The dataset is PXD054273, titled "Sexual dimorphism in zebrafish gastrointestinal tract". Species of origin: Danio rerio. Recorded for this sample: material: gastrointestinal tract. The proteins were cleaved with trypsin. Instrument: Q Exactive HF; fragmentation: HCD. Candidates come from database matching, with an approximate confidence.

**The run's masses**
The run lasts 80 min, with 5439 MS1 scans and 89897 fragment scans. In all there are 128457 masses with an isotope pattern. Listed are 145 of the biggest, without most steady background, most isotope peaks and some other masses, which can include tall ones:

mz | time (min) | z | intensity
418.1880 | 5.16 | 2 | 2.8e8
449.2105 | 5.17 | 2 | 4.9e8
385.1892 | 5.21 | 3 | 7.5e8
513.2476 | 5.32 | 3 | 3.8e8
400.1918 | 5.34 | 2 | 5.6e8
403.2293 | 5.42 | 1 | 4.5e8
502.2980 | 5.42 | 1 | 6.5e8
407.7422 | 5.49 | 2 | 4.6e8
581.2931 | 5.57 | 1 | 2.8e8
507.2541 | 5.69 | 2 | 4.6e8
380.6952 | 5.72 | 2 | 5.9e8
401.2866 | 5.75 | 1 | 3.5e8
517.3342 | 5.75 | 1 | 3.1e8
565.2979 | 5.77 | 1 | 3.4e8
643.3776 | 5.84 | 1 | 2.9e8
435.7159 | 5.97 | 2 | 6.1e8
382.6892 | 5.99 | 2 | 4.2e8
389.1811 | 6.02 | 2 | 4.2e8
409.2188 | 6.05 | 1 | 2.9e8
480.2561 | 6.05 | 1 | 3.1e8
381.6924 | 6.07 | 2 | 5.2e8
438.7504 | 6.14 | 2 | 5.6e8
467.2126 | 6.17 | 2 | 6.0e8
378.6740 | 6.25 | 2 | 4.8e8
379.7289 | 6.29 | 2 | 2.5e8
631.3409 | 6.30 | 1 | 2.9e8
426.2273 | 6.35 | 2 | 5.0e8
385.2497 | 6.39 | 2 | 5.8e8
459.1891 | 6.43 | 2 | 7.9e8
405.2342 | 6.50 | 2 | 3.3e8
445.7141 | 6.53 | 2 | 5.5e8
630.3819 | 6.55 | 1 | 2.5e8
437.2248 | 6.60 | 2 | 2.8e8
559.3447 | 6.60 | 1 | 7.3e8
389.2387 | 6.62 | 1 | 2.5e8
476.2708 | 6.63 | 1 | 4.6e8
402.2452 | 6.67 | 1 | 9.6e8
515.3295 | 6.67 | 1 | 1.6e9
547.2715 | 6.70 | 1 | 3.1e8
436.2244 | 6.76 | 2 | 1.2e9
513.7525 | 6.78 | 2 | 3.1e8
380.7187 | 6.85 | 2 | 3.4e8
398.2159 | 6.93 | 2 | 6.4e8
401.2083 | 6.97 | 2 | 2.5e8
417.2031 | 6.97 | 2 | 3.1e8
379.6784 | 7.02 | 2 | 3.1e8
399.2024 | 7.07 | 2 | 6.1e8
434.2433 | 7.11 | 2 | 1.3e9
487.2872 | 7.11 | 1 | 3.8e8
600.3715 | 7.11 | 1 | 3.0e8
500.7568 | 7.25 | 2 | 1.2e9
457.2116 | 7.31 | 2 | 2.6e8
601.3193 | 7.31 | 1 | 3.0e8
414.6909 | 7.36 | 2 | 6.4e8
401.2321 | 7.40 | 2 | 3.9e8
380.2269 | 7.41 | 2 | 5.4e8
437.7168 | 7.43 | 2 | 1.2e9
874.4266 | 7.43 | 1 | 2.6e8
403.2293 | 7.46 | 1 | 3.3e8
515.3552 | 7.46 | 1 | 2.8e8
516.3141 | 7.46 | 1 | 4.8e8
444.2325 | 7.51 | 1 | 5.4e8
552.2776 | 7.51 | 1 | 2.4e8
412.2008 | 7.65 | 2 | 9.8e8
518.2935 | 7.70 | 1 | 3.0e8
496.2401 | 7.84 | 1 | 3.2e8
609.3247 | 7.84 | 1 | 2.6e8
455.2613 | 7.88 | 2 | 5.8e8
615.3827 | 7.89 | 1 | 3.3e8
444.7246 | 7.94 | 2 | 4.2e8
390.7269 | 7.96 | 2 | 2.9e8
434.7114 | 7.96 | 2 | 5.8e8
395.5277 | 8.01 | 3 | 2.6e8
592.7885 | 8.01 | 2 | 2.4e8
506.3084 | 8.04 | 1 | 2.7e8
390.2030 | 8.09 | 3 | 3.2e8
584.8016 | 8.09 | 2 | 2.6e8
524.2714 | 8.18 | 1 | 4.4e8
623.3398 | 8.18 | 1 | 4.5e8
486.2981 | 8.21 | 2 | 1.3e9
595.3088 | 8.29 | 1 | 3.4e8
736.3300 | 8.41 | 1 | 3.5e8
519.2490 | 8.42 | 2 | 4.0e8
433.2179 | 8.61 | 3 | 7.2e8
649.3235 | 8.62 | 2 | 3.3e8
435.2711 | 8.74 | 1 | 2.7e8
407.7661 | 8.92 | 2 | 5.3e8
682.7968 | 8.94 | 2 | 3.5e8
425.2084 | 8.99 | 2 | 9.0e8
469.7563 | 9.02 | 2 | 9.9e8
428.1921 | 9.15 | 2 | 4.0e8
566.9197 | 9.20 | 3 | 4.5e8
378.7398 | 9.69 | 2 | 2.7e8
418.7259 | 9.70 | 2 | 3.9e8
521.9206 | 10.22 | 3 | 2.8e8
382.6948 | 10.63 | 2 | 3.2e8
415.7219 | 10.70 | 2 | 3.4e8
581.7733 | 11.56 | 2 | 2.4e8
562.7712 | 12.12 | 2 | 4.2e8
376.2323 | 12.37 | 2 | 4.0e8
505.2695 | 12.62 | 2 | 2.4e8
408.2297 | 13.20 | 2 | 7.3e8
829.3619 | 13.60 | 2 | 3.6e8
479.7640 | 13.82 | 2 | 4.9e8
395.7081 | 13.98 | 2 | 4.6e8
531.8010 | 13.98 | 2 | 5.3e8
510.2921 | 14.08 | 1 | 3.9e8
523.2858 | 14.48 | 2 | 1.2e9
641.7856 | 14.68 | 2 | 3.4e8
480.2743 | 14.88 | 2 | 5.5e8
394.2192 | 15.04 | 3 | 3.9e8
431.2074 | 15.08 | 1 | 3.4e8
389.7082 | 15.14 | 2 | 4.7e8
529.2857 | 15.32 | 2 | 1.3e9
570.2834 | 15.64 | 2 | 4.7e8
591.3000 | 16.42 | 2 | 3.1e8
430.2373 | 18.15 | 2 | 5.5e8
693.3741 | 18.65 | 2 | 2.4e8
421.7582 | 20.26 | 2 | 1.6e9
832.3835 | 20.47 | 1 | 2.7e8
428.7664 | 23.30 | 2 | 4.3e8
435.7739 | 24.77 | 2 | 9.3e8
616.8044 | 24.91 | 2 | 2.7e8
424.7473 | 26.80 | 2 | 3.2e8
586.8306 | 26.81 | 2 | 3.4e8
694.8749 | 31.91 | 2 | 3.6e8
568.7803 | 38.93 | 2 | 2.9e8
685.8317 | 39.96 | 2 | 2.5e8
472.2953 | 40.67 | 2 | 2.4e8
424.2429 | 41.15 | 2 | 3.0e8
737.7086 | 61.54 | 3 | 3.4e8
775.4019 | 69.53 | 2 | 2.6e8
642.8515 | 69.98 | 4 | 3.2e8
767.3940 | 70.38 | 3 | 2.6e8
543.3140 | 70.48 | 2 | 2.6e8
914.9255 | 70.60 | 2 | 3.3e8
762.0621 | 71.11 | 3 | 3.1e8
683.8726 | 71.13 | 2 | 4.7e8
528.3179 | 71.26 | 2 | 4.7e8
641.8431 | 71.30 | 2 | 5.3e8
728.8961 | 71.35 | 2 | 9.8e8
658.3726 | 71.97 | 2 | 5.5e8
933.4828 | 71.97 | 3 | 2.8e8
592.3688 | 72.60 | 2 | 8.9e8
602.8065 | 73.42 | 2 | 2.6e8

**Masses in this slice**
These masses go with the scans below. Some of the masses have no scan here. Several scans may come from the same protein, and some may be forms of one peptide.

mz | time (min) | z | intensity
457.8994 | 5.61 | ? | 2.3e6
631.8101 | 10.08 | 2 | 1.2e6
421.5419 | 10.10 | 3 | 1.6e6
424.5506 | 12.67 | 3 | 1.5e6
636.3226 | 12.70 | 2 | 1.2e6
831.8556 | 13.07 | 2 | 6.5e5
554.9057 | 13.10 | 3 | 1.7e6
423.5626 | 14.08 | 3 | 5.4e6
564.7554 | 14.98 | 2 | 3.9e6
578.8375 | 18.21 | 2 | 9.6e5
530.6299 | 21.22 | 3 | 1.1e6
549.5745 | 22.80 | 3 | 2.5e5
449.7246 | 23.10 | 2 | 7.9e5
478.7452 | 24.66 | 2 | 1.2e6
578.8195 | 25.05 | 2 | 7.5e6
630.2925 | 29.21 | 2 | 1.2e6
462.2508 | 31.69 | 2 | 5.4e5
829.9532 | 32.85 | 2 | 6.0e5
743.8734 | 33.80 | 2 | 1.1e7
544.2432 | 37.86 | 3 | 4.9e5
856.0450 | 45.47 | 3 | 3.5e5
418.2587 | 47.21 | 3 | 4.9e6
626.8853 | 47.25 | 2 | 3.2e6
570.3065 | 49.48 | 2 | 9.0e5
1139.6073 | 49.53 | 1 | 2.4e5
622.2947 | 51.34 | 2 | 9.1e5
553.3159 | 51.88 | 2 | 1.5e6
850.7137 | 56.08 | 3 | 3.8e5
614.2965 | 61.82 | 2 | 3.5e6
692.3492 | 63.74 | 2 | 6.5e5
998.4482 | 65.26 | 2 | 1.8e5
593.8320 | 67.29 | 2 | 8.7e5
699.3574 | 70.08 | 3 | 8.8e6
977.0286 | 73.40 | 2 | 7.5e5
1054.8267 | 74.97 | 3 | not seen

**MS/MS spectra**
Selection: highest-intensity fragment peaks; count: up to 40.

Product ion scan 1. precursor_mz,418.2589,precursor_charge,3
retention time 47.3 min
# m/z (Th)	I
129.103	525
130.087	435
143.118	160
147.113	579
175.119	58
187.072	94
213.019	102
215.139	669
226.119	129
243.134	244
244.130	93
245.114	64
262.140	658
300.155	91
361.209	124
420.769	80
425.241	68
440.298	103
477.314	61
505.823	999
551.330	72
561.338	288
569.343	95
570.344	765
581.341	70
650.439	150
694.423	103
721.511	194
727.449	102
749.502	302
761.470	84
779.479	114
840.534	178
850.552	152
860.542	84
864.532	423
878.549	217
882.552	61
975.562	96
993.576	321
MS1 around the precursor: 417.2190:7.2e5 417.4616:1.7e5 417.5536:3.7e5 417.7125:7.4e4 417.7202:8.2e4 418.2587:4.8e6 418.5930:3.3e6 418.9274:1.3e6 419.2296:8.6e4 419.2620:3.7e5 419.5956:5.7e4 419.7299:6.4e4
Proposed peptide: IEGLLRPLVDK, probability 0.99
What each peak is:
129.103 → y1-H2O
130.087 → y1-NH3
147.113 → y1
187.072 → internal EG
215.139 → a2
243.134 → b2
244.130 → y2-H2O
245.114 → y2-NH3
262.140 → y2
300.155 → b3
361.209 → y3
420.769 → y7^2
425.241 → internal PLVD
440.298 → internal GLLR
477.314 → y8^2
505.823 → y9^2
561.338 → y10-H2O^2
570.344 → y10^2
727.449 → y6
761.470 → b7-H2O
779.479 → b7
840.534 → y7

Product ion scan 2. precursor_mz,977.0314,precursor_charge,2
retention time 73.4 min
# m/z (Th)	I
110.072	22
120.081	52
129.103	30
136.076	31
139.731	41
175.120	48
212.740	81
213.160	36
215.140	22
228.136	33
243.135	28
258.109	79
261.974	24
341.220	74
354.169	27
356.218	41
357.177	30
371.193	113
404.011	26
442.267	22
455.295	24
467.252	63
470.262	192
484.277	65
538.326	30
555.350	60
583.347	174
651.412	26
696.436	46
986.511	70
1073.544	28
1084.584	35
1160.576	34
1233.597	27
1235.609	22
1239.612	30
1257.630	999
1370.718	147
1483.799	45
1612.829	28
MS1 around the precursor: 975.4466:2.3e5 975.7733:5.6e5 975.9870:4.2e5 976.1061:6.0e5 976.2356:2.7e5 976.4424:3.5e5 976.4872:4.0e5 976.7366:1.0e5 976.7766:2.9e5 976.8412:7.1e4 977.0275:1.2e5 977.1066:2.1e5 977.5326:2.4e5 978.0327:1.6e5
Proposed peptide: LVQELIPSSPGLSFYFR, probability 0.99
What each peak is:
120.081 → immonium F
136.076 → immonium Y
175.120 → y1
213.160 → b2
215.140 → internal EL-CO
228.136 → internal VQ
243.135 → internal EL
258.109 → internal QE
341.220 → b3
356.218 → internal ELI
357.177 → internal VQE
371.193 → internal QEL
442.267 → a4
470.262 → b4
484.277 → internal QELI
555.350 → a5
583.347 → b5
696.436 → b6
986.511 → y8
1073.544 → y9
1160.576 → y10
1239.612 → y11-H2O
1257.630 → y11
1370.718 → y12
1483.799 → y13
1612.829 → y14

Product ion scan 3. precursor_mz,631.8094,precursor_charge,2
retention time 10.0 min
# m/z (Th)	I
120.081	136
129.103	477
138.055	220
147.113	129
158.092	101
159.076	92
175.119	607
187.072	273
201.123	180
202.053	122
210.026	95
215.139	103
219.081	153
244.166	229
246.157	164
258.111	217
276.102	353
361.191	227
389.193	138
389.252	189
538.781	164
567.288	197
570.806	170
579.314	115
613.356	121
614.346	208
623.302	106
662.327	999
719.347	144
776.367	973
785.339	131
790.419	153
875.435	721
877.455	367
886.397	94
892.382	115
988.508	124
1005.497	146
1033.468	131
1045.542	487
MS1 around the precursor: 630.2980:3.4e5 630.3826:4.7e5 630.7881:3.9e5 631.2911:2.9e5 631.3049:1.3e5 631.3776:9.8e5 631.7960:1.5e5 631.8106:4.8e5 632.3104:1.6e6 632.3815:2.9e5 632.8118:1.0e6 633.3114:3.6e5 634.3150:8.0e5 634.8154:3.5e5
Proposed peptide: DAAQSKPAFGDR, probability 0.99
What each peak is:
120.081 → immonium F
158.092 → y1-NH3
159.076 → a2
175.119 → y1
187.072 → b2
258.111 → b3
538.781 → y10^2
623.302 → p-NH3^2
662.327 → y6
790.419 → y7
877.455 → y8

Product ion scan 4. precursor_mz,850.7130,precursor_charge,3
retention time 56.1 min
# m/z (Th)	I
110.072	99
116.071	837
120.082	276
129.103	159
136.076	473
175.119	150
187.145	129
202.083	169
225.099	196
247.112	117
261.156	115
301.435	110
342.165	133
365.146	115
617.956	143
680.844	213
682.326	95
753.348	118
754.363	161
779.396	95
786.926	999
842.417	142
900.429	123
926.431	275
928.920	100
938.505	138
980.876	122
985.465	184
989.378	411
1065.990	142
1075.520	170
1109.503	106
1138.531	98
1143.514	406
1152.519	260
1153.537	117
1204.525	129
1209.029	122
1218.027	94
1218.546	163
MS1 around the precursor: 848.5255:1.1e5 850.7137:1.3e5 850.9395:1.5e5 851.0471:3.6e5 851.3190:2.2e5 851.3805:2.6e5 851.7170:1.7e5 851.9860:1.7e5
Proposed peptide: SHGIGTEAFTETDQRPELC[Carbamidomethyl]SSMP, probability 0.90
What each peak is:
110.072 → immonium H
116.071 → y1
120.082 → immonium F
225.099 → b2
247.112 → y2
682.326 → b7
753.348 → b8
900.429 → b9
928.920 → b17^2
985.465 → b18^2
1143.514 → b21-H2O^2
1152.519 → b21^2
1204.525 → y10
1209.029 → b22-H2O^2
1218.027 → b22^2

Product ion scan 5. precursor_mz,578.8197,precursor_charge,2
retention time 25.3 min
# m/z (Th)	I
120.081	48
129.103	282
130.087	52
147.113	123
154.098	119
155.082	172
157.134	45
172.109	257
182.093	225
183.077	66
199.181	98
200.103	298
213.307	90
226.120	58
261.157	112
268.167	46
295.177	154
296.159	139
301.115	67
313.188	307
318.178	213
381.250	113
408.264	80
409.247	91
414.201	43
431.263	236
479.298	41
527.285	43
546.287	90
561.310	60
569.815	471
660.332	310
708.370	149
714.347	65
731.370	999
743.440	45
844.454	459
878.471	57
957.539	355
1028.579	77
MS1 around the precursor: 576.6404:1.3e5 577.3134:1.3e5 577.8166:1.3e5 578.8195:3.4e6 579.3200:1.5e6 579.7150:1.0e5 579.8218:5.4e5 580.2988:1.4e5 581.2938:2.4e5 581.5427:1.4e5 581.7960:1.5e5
Proposed peptide: QALIANDLGNK, probability 0.99
What each peak is:
129.103 → y1-H2O
130.087 → y1-NH3
147.113 → y1
172.109 → a2
182.093 → b2-H2O
183.077 → b2-NH3
200.103 → b2
261.157 → y2
295.177 → b3-H2O
296.159 → b3-NH3
301.115 → internal AND
313.188 → b3
318.178 → y3
408.264 → b4-H2O
409.247 → b4-NH3
414.201 → internal IAND
431.263 → y4
479.298 → b5-H2O
546.287 → y5
569.815 → p-H2O^2
660.332 → y6
708.370 → b7-H2O
714.347 → y7-NH3
731.370 → y7
844.454 → y8
878.471 → b9-H2O
957.539 → y9
1028.579 → y10

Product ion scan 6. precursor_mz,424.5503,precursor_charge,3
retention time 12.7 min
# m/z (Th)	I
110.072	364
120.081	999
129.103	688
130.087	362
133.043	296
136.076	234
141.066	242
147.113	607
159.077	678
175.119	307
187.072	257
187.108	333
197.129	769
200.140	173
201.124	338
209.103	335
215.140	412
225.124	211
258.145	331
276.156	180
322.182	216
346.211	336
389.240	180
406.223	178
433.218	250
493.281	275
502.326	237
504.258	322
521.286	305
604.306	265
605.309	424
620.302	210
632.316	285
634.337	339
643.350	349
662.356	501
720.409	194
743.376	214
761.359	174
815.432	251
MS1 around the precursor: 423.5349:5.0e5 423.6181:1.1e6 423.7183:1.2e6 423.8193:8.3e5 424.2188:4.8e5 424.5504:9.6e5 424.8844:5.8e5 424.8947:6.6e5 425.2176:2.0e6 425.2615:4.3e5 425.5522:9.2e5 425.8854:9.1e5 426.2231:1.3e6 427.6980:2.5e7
Proposed peptide: ELAHAQEFAQK, probability 0.90
What each peak is:
110.072 → immonium H
120.081 → immonium F
129.103 → y1-H2O
130.087 → y1-NH3
147.113 → y1
215.140 → a2
225.124 → b2-H2O
258.145 → y2-NH3
346.211 → y3
433.218 → b4-H2O
493.281 → y4
504.258 → b5-H2O
604.306 → y5-H2O
632.316 → b6-H2O
761.359 → b7-H2O

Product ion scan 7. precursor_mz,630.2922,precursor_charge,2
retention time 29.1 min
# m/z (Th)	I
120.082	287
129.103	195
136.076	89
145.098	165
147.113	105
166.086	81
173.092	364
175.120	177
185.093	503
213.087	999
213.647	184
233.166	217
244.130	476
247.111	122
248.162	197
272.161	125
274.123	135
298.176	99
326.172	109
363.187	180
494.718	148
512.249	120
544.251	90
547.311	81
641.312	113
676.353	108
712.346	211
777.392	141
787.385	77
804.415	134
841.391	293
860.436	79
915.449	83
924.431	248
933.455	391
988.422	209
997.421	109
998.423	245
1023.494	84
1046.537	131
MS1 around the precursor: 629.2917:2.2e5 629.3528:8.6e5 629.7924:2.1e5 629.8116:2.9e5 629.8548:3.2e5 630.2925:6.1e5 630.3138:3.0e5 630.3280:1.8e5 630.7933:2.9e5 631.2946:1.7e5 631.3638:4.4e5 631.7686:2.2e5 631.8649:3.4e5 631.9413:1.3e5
Proposed peptide: TAVM[Oxidation]EAM[Oxidation]TAFR, probability 0.99
What each peak is:
120.082 → immonium F
145.098 → a2
173.092 → b2
175.120 → y1
272.161 → b3
494.718 → y8^2
512.249 → y9-CH4SO^2
544.251 → y9^2
641.312 → y5
712.346 → y6
777.392 → y7-CH4SO
841.391 → y7
924.431 → y8-CH4SO
988.422 → y8
1023.494 → y9-CH4SO

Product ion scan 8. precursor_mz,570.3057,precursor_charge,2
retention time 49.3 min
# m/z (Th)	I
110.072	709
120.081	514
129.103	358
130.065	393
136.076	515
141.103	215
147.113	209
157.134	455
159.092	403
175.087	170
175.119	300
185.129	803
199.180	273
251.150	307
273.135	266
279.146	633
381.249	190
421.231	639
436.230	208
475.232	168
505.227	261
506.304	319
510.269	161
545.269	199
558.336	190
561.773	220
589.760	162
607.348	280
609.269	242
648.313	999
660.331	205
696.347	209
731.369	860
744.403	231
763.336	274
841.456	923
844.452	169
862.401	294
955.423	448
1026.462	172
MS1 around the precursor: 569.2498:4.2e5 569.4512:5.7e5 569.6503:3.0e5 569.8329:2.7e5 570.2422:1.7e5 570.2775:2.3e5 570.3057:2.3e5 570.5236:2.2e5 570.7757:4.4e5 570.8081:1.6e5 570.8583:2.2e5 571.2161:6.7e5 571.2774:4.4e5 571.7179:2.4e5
Compared with scan 5, the neutral mass is about 17.03 Da lighter. Shared peaks include that scan's y1, y6, y7 and y8.
Proposed peptide: [Gln->pyro-Glu]-QALIANDLGNK, probability 0.90
What each peak is:
129.103 → y1-H2O
147.113 → y1
660.331 → y6
731.369 → y7
844.452 → y8

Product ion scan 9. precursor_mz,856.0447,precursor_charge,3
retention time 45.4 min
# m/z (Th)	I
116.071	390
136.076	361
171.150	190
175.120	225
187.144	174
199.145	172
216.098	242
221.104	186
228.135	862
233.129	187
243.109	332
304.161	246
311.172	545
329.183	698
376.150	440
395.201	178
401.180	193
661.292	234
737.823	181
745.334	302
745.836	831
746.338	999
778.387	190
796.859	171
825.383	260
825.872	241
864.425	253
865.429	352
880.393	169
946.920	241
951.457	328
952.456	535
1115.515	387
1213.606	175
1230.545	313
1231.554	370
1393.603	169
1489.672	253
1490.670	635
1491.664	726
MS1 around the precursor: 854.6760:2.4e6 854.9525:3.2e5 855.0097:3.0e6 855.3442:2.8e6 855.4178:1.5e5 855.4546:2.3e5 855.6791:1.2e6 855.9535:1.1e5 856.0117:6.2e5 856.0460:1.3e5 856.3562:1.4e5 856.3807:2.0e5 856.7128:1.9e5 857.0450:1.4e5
Proposed peptide: SHGIGTEAFTETDQRPELC[Carbamidomethyl]SSM[Oxidation]P, probability 0.60
What each peak is:
116.071 → y1
395.201 → b4
737.823 → b14^2
1231.554 → b12

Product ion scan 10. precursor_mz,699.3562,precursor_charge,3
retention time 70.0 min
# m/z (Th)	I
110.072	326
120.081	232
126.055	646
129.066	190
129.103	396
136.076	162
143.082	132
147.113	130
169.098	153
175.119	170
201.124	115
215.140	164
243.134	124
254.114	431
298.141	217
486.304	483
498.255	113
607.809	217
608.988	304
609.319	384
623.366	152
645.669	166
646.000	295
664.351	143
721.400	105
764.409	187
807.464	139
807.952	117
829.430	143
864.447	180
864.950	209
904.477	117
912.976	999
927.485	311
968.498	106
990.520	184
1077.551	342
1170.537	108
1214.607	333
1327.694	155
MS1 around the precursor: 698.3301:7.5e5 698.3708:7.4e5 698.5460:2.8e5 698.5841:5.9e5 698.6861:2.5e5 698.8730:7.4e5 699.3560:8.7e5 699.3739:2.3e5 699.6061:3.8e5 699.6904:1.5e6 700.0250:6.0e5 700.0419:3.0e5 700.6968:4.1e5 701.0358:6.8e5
Proposed peptide: [Acetyl]-TQPAESILHSGYFHPTLR, probability 0.99
What each peak is:
110.072 → immonium H
120.081 → immonium F
136.076 → immonium Y
169.098 → internal PA
175.119 → y1
201.124 → internal SI
215.140 → internal TL
254.114 → b2-H2O
298.141 → internal PAE
486.304 → y4
498.255 → internal PAESI
607.809 → y10^2
608.988 → y16^3
609.319 → y16^3 13C
623.366 → y5
664.351 → y11^2
764.409 → y13^2
864.447 → y15^2
864.950 → y15^2 13C
912.976 → y16^2
968.498 → y17-NH3^2
990.520 → y8
1077.551 → y9
1214.607 → y10
1327.694 → y11

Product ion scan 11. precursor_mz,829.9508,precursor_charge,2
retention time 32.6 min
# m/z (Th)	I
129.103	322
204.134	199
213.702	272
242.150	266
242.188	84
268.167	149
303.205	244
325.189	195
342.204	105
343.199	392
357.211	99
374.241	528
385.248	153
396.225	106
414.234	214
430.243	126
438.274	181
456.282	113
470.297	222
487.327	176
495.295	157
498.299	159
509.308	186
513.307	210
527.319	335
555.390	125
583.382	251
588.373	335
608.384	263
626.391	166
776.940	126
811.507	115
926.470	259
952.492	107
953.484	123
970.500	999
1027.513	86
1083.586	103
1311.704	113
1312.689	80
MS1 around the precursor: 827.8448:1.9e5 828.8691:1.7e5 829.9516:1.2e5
Proposed peptide: KN[Deamidated]VLC[Carbamidomethyl]EKPLAMNLK, probability 0.50
What each peak is:
129.103 → y1-H2O
242.188 → y2-H2O
325.189 → b3-H2O
343.199 → b3
357.211 → y3-NH3
374.241 → y3
438.274 → b4-H2O
456.282 → b4
952.492 → b8-H2O
953.484 → b8-NH3
970.500 → b8
1083.586 → b9

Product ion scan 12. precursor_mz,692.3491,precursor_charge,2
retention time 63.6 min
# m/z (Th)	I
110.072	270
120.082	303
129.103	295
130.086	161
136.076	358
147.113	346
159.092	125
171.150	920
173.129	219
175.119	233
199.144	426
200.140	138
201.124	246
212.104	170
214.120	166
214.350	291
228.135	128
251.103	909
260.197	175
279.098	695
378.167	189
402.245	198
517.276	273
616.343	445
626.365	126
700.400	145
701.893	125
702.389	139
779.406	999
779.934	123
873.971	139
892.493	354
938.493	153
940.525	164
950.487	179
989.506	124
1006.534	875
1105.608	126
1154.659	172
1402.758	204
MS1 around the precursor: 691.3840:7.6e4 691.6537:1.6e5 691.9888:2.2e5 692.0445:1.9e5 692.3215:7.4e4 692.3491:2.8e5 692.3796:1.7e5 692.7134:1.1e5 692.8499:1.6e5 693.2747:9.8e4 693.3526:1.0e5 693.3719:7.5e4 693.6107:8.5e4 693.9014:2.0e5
Proposed peptide: DYVNLYVDNIR, probability 0.99
What each peak is:
136.076 → immonium Y
175.119 → y1
200.140 → internal NL-CO
214.120 → internal VN
228.135 → internal NL
251.103 → a2
279.098 → b2
378.167 → b3
402.245 → y3
517.276 → y4
616.343 → y5
779.406 → y6
892.493 → y7
989.506 → y8-NH3
1006.534 → y8
1105.608 → y9

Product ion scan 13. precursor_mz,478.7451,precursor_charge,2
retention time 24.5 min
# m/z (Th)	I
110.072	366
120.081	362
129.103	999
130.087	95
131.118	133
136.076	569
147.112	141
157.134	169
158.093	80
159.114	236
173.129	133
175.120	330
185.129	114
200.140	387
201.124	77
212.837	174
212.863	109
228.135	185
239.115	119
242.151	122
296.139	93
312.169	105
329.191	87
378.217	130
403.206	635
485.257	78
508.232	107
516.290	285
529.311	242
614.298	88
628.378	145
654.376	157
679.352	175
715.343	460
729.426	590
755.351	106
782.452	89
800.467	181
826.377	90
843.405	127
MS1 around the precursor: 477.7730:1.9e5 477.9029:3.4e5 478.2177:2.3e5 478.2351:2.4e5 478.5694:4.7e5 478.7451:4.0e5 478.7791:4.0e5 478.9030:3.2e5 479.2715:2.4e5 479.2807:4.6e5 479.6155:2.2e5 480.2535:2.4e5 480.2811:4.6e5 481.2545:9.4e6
Proposed peptide: IQTEFYR, probability 0.99
What each peak is:
120.081 → immonium F
136.076 → immonium Y
158.093 → y1-NH3
175.120 → y1
242.151 → b2
485.257 → y3
614.298 → y4
715.343 → y5
826.377 → y6-NH3
843.405 → y6
Probable second peptide in the scan: HTWTTQYIGGNR/3 at m/z 478.57, with b2 239.115, y4 403.206, y5 516.290, y6 679.352, b6 755.351

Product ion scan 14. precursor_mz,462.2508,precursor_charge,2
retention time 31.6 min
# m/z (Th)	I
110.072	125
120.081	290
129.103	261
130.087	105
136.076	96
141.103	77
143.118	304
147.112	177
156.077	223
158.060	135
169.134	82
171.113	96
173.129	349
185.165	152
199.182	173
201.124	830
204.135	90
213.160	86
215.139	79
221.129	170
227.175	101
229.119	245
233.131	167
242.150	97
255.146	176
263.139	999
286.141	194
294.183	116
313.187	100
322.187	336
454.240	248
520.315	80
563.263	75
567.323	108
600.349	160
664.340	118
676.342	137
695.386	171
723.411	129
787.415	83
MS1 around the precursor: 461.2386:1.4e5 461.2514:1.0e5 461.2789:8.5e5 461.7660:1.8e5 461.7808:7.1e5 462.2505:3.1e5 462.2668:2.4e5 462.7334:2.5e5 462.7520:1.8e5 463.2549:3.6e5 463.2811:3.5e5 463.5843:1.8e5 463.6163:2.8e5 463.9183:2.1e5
Proposed peptide: DLGAIAQVH, probability 0.99
What each peak is:
110.072 → immonium H
156.077 → y1
201.124 → a2
229.119 → b2
242.150 → internal LGA
255.146 → y2
286.141 → b3
313.187 → internal IAQ
454.240 → y4
567.323 → y5
695.386 → y7

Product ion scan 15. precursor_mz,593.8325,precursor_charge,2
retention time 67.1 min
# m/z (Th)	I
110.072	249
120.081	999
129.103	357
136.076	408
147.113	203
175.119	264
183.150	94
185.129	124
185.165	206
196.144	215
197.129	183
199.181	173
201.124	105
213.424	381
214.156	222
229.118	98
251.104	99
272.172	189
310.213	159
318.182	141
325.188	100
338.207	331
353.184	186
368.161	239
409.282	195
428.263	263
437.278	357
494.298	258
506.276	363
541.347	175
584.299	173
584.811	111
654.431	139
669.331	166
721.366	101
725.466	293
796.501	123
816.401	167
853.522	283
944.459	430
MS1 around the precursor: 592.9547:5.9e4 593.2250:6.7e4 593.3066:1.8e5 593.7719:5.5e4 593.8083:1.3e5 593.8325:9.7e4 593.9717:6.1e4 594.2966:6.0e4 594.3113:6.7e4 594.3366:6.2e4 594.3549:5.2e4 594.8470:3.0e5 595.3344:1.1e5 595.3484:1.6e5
Proposed peptide: ADFGAALLGVPR, probability 0.99
What each peak is:
120.081 → immonium F
175.119 → y1
272.172 → y2
428.263 → y4
541.347 → y5
654.431 → y6
725.466 → y7
796.501 → y8
853.522 → y9

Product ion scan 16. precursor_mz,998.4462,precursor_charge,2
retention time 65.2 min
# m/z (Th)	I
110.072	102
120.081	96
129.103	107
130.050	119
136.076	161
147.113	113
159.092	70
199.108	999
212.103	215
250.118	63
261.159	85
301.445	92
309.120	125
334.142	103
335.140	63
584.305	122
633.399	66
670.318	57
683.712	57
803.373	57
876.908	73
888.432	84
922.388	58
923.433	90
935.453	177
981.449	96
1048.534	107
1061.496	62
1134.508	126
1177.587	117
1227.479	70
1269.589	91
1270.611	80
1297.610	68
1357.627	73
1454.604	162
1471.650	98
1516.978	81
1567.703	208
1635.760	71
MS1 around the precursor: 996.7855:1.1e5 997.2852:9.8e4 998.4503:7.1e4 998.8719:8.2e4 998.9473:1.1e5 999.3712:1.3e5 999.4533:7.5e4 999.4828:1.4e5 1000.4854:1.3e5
Proposed peptide: unknown

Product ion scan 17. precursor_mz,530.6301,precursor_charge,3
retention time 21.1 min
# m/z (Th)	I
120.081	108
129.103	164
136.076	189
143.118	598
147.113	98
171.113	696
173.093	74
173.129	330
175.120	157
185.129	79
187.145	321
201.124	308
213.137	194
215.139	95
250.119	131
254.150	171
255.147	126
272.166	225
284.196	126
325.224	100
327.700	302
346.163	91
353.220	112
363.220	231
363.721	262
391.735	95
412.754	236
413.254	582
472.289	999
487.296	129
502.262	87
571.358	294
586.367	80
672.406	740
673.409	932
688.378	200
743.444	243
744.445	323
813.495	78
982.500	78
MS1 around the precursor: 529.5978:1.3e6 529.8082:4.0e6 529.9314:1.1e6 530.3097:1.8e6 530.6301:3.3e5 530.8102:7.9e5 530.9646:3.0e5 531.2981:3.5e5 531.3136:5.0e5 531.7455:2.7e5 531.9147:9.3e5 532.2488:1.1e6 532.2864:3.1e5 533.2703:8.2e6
Proposed peptide: TLPAEQHQVVAVAAR, probability 0.90
What each peak is:
175.120 → y1
187.145 → a2
215.139 → b2
284.196 → a3
487.296 → y5
586.367 → y6
688.378 → y13^2
813.495 → y8

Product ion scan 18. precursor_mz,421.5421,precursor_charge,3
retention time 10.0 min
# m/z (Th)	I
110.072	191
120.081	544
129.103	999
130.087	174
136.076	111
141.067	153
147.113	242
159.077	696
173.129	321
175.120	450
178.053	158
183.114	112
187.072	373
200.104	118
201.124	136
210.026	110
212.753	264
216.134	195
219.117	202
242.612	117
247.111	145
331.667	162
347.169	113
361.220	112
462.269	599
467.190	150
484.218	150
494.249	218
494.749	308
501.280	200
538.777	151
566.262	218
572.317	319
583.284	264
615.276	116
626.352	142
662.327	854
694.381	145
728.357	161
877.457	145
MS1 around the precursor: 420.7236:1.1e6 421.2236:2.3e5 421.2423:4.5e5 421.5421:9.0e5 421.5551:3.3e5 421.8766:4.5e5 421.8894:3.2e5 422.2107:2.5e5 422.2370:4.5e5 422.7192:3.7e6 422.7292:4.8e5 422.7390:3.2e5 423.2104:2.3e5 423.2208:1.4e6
Same neutral mass as scan 3, in a different charge state and at about the same time. Recurring here: scan 3's b2, y1, y6, y8 and y10^2.
Proposed peptide: DAAQSKPAFGDR, probability 0.90
What each peak is:
120.081 → immonium F
159.077 → a2
175.120 → y1
187.072 → b2
200.104 → internal AQ
216.134 → internal SK
331.667 → y6^2
347.169 → y3
494.749 → y9-NH3^2
538.777 → y10^2
583.284 → b6-H2O
662.327 → y6
877.457 → y8

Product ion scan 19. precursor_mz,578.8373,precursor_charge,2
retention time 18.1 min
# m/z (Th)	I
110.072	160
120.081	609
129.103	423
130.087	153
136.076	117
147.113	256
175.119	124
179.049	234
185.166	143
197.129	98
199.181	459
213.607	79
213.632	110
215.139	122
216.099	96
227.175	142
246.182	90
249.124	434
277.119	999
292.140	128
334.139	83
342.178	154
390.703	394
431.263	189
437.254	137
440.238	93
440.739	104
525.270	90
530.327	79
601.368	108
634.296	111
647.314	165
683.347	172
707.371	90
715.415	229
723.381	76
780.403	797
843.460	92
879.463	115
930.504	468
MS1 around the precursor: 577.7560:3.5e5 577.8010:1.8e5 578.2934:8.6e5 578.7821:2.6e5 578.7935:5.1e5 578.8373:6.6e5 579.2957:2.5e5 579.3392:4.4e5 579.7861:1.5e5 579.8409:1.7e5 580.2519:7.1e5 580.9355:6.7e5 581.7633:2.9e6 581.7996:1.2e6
Proposed peptide: LLSQNAVGQVK, probability 0.99
What each peak is:
129.103 → y1-H2O
130.087 → y1-NH3
147.113 → y1
199.181 → a2
227.175 → b2
246.182 → y2
342.178 → internal NAVG
431.263 → y4
530.327 → y5
601.368 → y6
715.415 → y7
930.504 → y9

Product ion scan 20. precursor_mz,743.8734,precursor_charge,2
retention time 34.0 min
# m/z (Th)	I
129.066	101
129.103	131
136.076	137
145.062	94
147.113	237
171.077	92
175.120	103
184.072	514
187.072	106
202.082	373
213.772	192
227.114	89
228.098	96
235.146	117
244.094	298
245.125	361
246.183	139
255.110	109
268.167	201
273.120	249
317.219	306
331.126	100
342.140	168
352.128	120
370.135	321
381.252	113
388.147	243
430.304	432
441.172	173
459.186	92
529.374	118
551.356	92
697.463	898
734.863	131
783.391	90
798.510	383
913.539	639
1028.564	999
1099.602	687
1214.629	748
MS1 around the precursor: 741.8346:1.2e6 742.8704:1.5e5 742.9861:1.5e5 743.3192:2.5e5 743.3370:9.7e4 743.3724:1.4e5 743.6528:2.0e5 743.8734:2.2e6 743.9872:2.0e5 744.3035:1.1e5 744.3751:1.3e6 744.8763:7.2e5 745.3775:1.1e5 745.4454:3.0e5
Proposed peptide: GSGADADDTPAVLAVK, probability 0.99
What each peak is:
129.066 → internal GA
129.103 → y1-H2O
145.062 → b2
147.113 → y1
184.072 → b3-H2O
187.072 → internal AD
202.082 → b3
244.094 → internal GAD
245.125 → a4
246.183 → y2
255.110 → b4-H2O
268.167 → internal PAV
273.120 → b4
317.219 → y3
331.126 → internal SGAD
370.135 → b5-H2O
381.252 → internal PAVL
388.147 → b5
430.304 → y4
441.172 → b6-H2O
459.186 → b6
529.374 → y5
551.356 → internal PAVLAV
697.463 → y7
734.863 → p-H2O^2
798.510 → y8
913.539 → y9
1028.564 → y10
1099.602 → y11
1214.629 → y12

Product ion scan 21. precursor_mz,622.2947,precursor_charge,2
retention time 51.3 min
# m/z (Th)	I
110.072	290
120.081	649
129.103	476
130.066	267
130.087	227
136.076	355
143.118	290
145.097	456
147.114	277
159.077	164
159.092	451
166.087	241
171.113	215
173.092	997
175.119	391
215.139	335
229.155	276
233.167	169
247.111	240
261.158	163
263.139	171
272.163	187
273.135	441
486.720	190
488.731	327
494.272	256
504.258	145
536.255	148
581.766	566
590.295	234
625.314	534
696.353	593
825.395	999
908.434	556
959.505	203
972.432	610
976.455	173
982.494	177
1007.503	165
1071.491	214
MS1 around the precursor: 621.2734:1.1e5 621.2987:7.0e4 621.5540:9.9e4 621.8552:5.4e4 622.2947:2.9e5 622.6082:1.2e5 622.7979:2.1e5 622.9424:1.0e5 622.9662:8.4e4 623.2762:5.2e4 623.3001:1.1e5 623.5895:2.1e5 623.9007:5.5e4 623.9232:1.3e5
Compared with scan 7, this peptide measures about 15.99 Da lighter. Recurring here: that scan's b2, b3 and y1. Shifted by that mass, divided by the ion's charge: scan 7's y5 to 625.314, y6 to 696.353, y7 to 825.395, y8 to 972.432, y8^2 to 486.720.
Proposed peptide: TAVM[Oxidation]EAMTAFR, probability 0.99
What each peak is:
120.081 → immonium F
143.118 → internal AV-CO
145.097 → a2
171.113 → internal AV
173.092 → b2
175.119 → y1
247.111 → internal VM[Oxidation]
272.163 → b3
486.720 → y8^2
494.272 → y4
536.255 → y9^2
590.295 → p-CH4SO^2
625.314 → y5
696.353 → y6
825.395 → y7
908.434 → y8-CH4SO
972.432 → y8
1007.503 → y9-CH4SO
1071.491 → y9

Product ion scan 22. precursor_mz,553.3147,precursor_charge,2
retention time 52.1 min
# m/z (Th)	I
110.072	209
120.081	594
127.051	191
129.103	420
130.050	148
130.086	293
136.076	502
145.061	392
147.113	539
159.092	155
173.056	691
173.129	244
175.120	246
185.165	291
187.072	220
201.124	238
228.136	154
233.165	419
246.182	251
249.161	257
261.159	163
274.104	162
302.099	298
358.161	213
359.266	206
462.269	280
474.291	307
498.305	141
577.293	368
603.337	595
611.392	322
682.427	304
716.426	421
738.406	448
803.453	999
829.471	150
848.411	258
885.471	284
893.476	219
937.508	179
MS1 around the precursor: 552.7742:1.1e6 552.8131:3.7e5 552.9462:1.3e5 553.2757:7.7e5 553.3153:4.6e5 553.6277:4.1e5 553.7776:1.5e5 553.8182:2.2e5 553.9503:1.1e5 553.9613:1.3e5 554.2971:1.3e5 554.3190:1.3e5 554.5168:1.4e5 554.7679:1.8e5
Proposed peptide: LYNLEINVK, probability 0.65
What each peak is:
129.103 → y1-H2O
130.086 → y1-NH3
136.076 → immonium Y
147.113 → y1
246.182 → y2
249.161 → a2
829.471 → y7
Probable second peptide in the scan: DGESLEDLVK/2 at m/z 552.77, with b2 173.056, b3 302.099, y3 359.266, y4 474.291, y5 603.337, y7 803.453

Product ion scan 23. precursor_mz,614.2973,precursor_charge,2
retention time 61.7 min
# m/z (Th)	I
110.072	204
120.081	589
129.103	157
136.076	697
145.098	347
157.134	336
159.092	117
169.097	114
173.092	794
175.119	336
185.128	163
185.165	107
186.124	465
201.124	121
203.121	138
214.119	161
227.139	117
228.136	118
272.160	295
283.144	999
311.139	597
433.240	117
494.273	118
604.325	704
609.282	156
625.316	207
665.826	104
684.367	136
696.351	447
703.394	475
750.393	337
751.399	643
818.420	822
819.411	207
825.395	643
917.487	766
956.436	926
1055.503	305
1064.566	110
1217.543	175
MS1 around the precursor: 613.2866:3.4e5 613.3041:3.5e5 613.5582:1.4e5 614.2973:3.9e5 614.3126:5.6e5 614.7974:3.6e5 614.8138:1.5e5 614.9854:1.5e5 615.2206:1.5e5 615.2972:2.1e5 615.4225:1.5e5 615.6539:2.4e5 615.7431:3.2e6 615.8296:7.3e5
Against scan 21, the neutral mass is about 15.99 Da lighter. Recurring here: scan 21's b2, b3, y1, y4, y5, y6 and y7. Shifted by that mass: scan 21's y8 to 956.436, y9 to 1055.503.
Proposed peptide: TAVMEAMTAFR, probability 0.99
What each peak is:
120.081 → immonium F
145.098 → a2
173.092 → b2
175.119 → y1
272.160 → b3
494.273 → y4
625.316 → y5
696.351 → y6
825.395 → y7
956.436 → y8
1055.503 → y9
Probable second peptide in the scan: YFVDVGAMAVR/2 at m/z 614.31, with b2 311.139, y6 604.325, y7 703.394, y8 818.420, y9 917.487

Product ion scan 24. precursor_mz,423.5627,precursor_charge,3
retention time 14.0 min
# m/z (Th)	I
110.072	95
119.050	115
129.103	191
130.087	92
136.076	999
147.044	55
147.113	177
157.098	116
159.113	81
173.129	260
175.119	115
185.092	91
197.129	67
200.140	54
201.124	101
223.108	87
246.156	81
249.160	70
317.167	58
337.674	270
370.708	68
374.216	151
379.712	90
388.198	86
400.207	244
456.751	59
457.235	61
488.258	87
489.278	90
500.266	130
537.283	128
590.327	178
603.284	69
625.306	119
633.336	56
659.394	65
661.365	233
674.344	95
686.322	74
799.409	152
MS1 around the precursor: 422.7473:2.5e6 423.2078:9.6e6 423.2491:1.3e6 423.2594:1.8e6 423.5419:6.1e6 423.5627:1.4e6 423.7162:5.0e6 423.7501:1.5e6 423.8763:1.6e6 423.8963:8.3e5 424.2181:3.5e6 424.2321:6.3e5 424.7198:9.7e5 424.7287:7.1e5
Proposed peptide: NLKPFIEHDR, probability 0.60
What each peak is:
110.072 → immonium H
175.119 → y1
200.140 → a2
457.235 → y7^2

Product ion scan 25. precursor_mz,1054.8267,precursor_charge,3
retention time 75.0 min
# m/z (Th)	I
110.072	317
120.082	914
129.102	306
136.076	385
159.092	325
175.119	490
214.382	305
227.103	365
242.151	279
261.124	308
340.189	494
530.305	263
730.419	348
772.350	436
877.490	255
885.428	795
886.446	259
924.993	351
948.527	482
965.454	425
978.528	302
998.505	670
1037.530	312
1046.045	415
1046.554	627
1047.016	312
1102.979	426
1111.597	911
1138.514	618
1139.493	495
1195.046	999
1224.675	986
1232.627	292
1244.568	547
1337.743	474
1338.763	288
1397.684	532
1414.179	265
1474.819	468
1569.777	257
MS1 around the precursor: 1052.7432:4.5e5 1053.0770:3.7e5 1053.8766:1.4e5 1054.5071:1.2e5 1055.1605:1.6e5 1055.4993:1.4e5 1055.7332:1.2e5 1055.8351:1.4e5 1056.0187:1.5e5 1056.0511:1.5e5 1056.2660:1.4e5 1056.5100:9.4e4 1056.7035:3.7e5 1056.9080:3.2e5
Proposed peptide: STFPELVLAC[Carbamidomethyl]DVC[Carbamidomethyl]LC[Carbamidomethyl]PYTSHGHC[Carbamidomethyl]GILR, probability 0.90
What each peak is:
110.072 → immonium H
120.082 → immonium F
136.076 → immonium Y
175.119 → y1
340.189 → internal PEL
965.454 → y16^2
1102.979 → y18^2
1138.514 → y19^2
1195.046 → y20^2
1244.568 → y21^2
1397.684 → y12
1414.179 → y24^2

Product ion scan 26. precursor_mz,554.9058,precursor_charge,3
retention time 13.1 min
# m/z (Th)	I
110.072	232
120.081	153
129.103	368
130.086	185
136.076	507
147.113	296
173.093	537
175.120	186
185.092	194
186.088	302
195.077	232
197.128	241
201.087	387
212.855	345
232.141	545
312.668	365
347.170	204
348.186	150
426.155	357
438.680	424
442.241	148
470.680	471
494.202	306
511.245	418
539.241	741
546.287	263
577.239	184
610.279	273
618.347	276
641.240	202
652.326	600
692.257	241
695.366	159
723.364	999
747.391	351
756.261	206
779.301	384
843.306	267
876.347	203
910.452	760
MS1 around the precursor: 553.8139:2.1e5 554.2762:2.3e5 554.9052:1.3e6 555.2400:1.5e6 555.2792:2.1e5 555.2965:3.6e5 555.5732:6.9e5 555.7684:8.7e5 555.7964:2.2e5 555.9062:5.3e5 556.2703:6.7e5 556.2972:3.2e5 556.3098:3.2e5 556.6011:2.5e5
Proposed peptide: AGC[Carbamidomethyl]HIIAPSDM[Oxidation]M[Oxidation]DGR, probability 0.99
What each peak is:
110.072 → immonium H
175.120 → y1
185.092 → internal PS
232.141 → y2
347.170 → y3
426.155 → b4
438.680 → y8-CH4SO^2
470.680 → y8^2
494.202 → y4
511.245 → a5
539.241 → b5
577.239 → y5-CH4SO
610.279 → y11-H2O^2
641.240 → y5
652.326 → b6
695.366 → a7
723.364 → b7
756.261 → y6
779.301 → y7-CH4SO
843.306 → y7

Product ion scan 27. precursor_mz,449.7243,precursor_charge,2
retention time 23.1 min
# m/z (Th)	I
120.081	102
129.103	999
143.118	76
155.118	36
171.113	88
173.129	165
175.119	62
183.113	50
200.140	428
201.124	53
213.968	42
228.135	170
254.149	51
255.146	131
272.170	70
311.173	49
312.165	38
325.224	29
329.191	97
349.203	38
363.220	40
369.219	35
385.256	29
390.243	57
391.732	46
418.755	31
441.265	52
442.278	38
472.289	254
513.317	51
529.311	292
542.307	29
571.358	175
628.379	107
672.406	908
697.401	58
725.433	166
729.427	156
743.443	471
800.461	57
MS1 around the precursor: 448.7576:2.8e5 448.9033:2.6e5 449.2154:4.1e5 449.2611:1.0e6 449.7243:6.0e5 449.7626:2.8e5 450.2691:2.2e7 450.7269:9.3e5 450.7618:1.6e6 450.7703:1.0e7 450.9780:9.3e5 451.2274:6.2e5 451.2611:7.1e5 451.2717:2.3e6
Proposed peptide: FNDLAYR, probability 0.45
What each peak is:
120.081 → immonium F
175.119 → y1

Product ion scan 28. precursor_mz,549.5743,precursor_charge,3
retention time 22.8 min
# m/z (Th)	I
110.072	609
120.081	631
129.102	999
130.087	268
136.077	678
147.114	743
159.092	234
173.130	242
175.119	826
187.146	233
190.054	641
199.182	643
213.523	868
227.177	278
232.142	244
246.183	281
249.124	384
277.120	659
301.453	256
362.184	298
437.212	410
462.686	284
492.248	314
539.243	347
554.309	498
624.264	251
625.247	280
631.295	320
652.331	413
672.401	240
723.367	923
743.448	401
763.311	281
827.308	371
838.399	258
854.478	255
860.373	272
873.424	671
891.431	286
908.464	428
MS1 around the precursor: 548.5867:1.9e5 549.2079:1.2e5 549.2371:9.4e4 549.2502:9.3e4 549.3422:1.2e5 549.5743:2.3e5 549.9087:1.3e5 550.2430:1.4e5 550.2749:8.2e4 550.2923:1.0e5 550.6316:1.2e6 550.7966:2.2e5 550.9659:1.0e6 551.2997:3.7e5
Against scan 26, this peptide measures about 15.99 Da lighter. Shared peaks include that scan's b5, b6, b7, y1 and y2. Moved by the same mass, divided by the ion's charge: scan 26's y5 to 625.247, y7 to 827.308, y8^2 to 462.686.
Proposed peptide: AGC[Carbamidomethyl]HIIAPSDM[Oxidation]MDGR, probability 0.55; AGC[Carbamidomethyl]HIIAPSDMM[Oxidation]DGR, probability 0.45
The site of the modification is ambiguous.
What each peak is, taking the likeliest candidate:
110.072 → immonium H
175.119 → y1
232.142 → y2
362.184 → b7^2
462.686 → y8^2
539.243 → b5
625.247 → y5
652.331 → b6
723.367 → b7
763.311 → y7-CH4SO
827.308 → y7

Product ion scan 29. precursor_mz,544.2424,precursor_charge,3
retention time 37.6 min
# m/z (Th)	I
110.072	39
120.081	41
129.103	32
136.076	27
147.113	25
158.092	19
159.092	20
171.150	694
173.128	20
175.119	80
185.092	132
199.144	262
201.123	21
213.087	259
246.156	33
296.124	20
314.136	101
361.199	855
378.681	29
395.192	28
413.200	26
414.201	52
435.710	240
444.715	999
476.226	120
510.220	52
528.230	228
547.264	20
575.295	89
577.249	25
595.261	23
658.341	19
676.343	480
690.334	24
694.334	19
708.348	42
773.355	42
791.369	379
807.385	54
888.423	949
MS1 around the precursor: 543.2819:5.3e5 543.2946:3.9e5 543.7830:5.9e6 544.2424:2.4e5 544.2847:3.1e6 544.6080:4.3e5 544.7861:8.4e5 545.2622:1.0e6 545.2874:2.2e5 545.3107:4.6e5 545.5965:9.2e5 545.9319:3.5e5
Proposed peptide: AGC[Carbamidomethyl]HIIAPSDMMDGR, probability 0.55; QGPESDTEPLDSEAR, probability 0.05
More than one sequence is compatible with the scan.
What each peak is, taking the likeliest candidate:
110.072 → immonium H
158.092 → y1-NH3
175.119 → y1
296.124 → y5-H2O^2
577.249 → b11^2

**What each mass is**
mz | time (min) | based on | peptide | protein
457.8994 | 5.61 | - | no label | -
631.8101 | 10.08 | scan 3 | DAAQSKPAFGDR | alad
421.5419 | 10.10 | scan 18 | DAAQSKPAFGDR | alad
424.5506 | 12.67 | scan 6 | ELAHAQEFAQK | dhdh
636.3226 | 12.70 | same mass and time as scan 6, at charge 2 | ELAHAQEFAQK | dhdh
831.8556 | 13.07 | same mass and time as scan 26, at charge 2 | AGC[Carbamidomethyl]HIIAPSDM[Oxidation]M[Oxidation]DGR | alad
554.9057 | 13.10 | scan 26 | AGC[Carbamidomethyl]HIIAPSDM[Oxidation]M[Oxidation]DGR | alad
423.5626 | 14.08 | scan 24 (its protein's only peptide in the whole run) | NLKPFIEHDR (uncertain) | idi1, if the peptide is right (rests on one peptide)
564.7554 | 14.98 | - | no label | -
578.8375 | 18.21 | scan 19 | LLSQNAVGQVK | dhdh
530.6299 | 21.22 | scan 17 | TLPAEQHQVVAVAAR | dhdh
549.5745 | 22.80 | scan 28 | AGC[Carbamidomethyl]HIIAPSDM[Oxidation]MDGR (site uncertain) | alad
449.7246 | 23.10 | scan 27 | FNDLAYR (only a guess) | manba, if the peptide is right
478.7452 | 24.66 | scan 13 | IQTEFYR | manba
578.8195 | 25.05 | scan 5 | QALIANDLGNK | alad
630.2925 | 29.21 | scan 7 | TAVM[Oxidation]EAM[Oxidation]TAFR | alad
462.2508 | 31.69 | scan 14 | DLGAIAQVH | dpysl2b
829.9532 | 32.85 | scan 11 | KN[Deamidated]VLC[Carbamidomethyl]EKPLAMNLK (uncertain) | dhdh, if the peptide is right
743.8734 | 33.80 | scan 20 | GSGADADDTPAVLAVK | alad
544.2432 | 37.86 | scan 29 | AGC[Carbamidomethyl]HIIAPSDMMDGR (uncertain) | alad, if the peptide is right
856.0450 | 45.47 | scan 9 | SHGIGTEAFTETDQRPELC[Carbamidomethyl]SSM[Oxidation]P (uncertain) | apoda.2, if the peptide is right
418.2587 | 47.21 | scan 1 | IEGLLRPLVDK | alad
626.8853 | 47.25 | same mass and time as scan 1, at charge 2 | IEGLLRPLVDK | alad
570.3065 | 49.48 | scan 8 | [Gln->pyro-Glu]-QALIANDLGNK | alad
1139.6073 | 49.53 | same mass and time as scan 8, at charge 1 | [Gln->pyro-Glu]-QALIANDLGNK | alad
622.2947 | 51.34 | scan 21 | TAVM[Oxidation]EAMTAFR | alad
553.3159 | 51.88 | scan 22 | LYNLEINVK (uncertain) | manba, if the peptide is right
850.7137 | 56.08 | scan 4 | SHGIGTEAFTETDQRPELC[Carbamidomethyl]SSMP | apoda.2
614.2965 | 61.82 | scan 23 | TAVMEAMTAFR | alad
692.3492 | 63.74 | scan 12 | DYVNLYVDNIR | manba
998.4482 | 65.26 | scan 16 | no label | -
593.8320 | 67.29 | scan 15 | ADFGAALLGVPR | dhdh
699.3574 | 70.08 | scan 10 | [Acetyl]-TQPAESILHSGYFHPTLR | alad
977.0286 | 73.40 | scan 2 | LVQELIPSSPGLSFYFR | manba
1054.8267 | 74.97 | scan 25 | STFPELVLAC[Carbamidomethyl]DVC[Carbamidomethyl]LC[Carbamidomethyl]PYTSHGHC[Carbamidomethyl]GILR | alad

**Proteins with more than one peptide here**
- Scans 1, 3, 5, 7, 8, 10, 18, 20, 21, 23, 25, 26 and 28: 8 peptides of Delta-aminolevulinic acid dehydratase (alad, Q568L9). These scans cover residues 2-19, 63-73, 93-108, 112-138, 162-176, 182-192, 212-223 and 300-310 of its 331 residues. Scan 29 may belong here too.
- Scans 2, 12 and 13: 3 peptides of Beta-mannosidase (manba, Q7ZVY7). These scans cover residues 347-363, 499-509 and 651-657 of its 901 residues. Scans 22 and 27 may belong here too.
- Scans 6, 15, 17 and 19: 4 peptides of Trans-1,2-dihydrobenzene-1,2-diol dehydrogenase (dhdh, Q642M9). These scans cover residues 23-48, 138-148 and 152-163 of its 334 residues. Scan 11 may belong here too.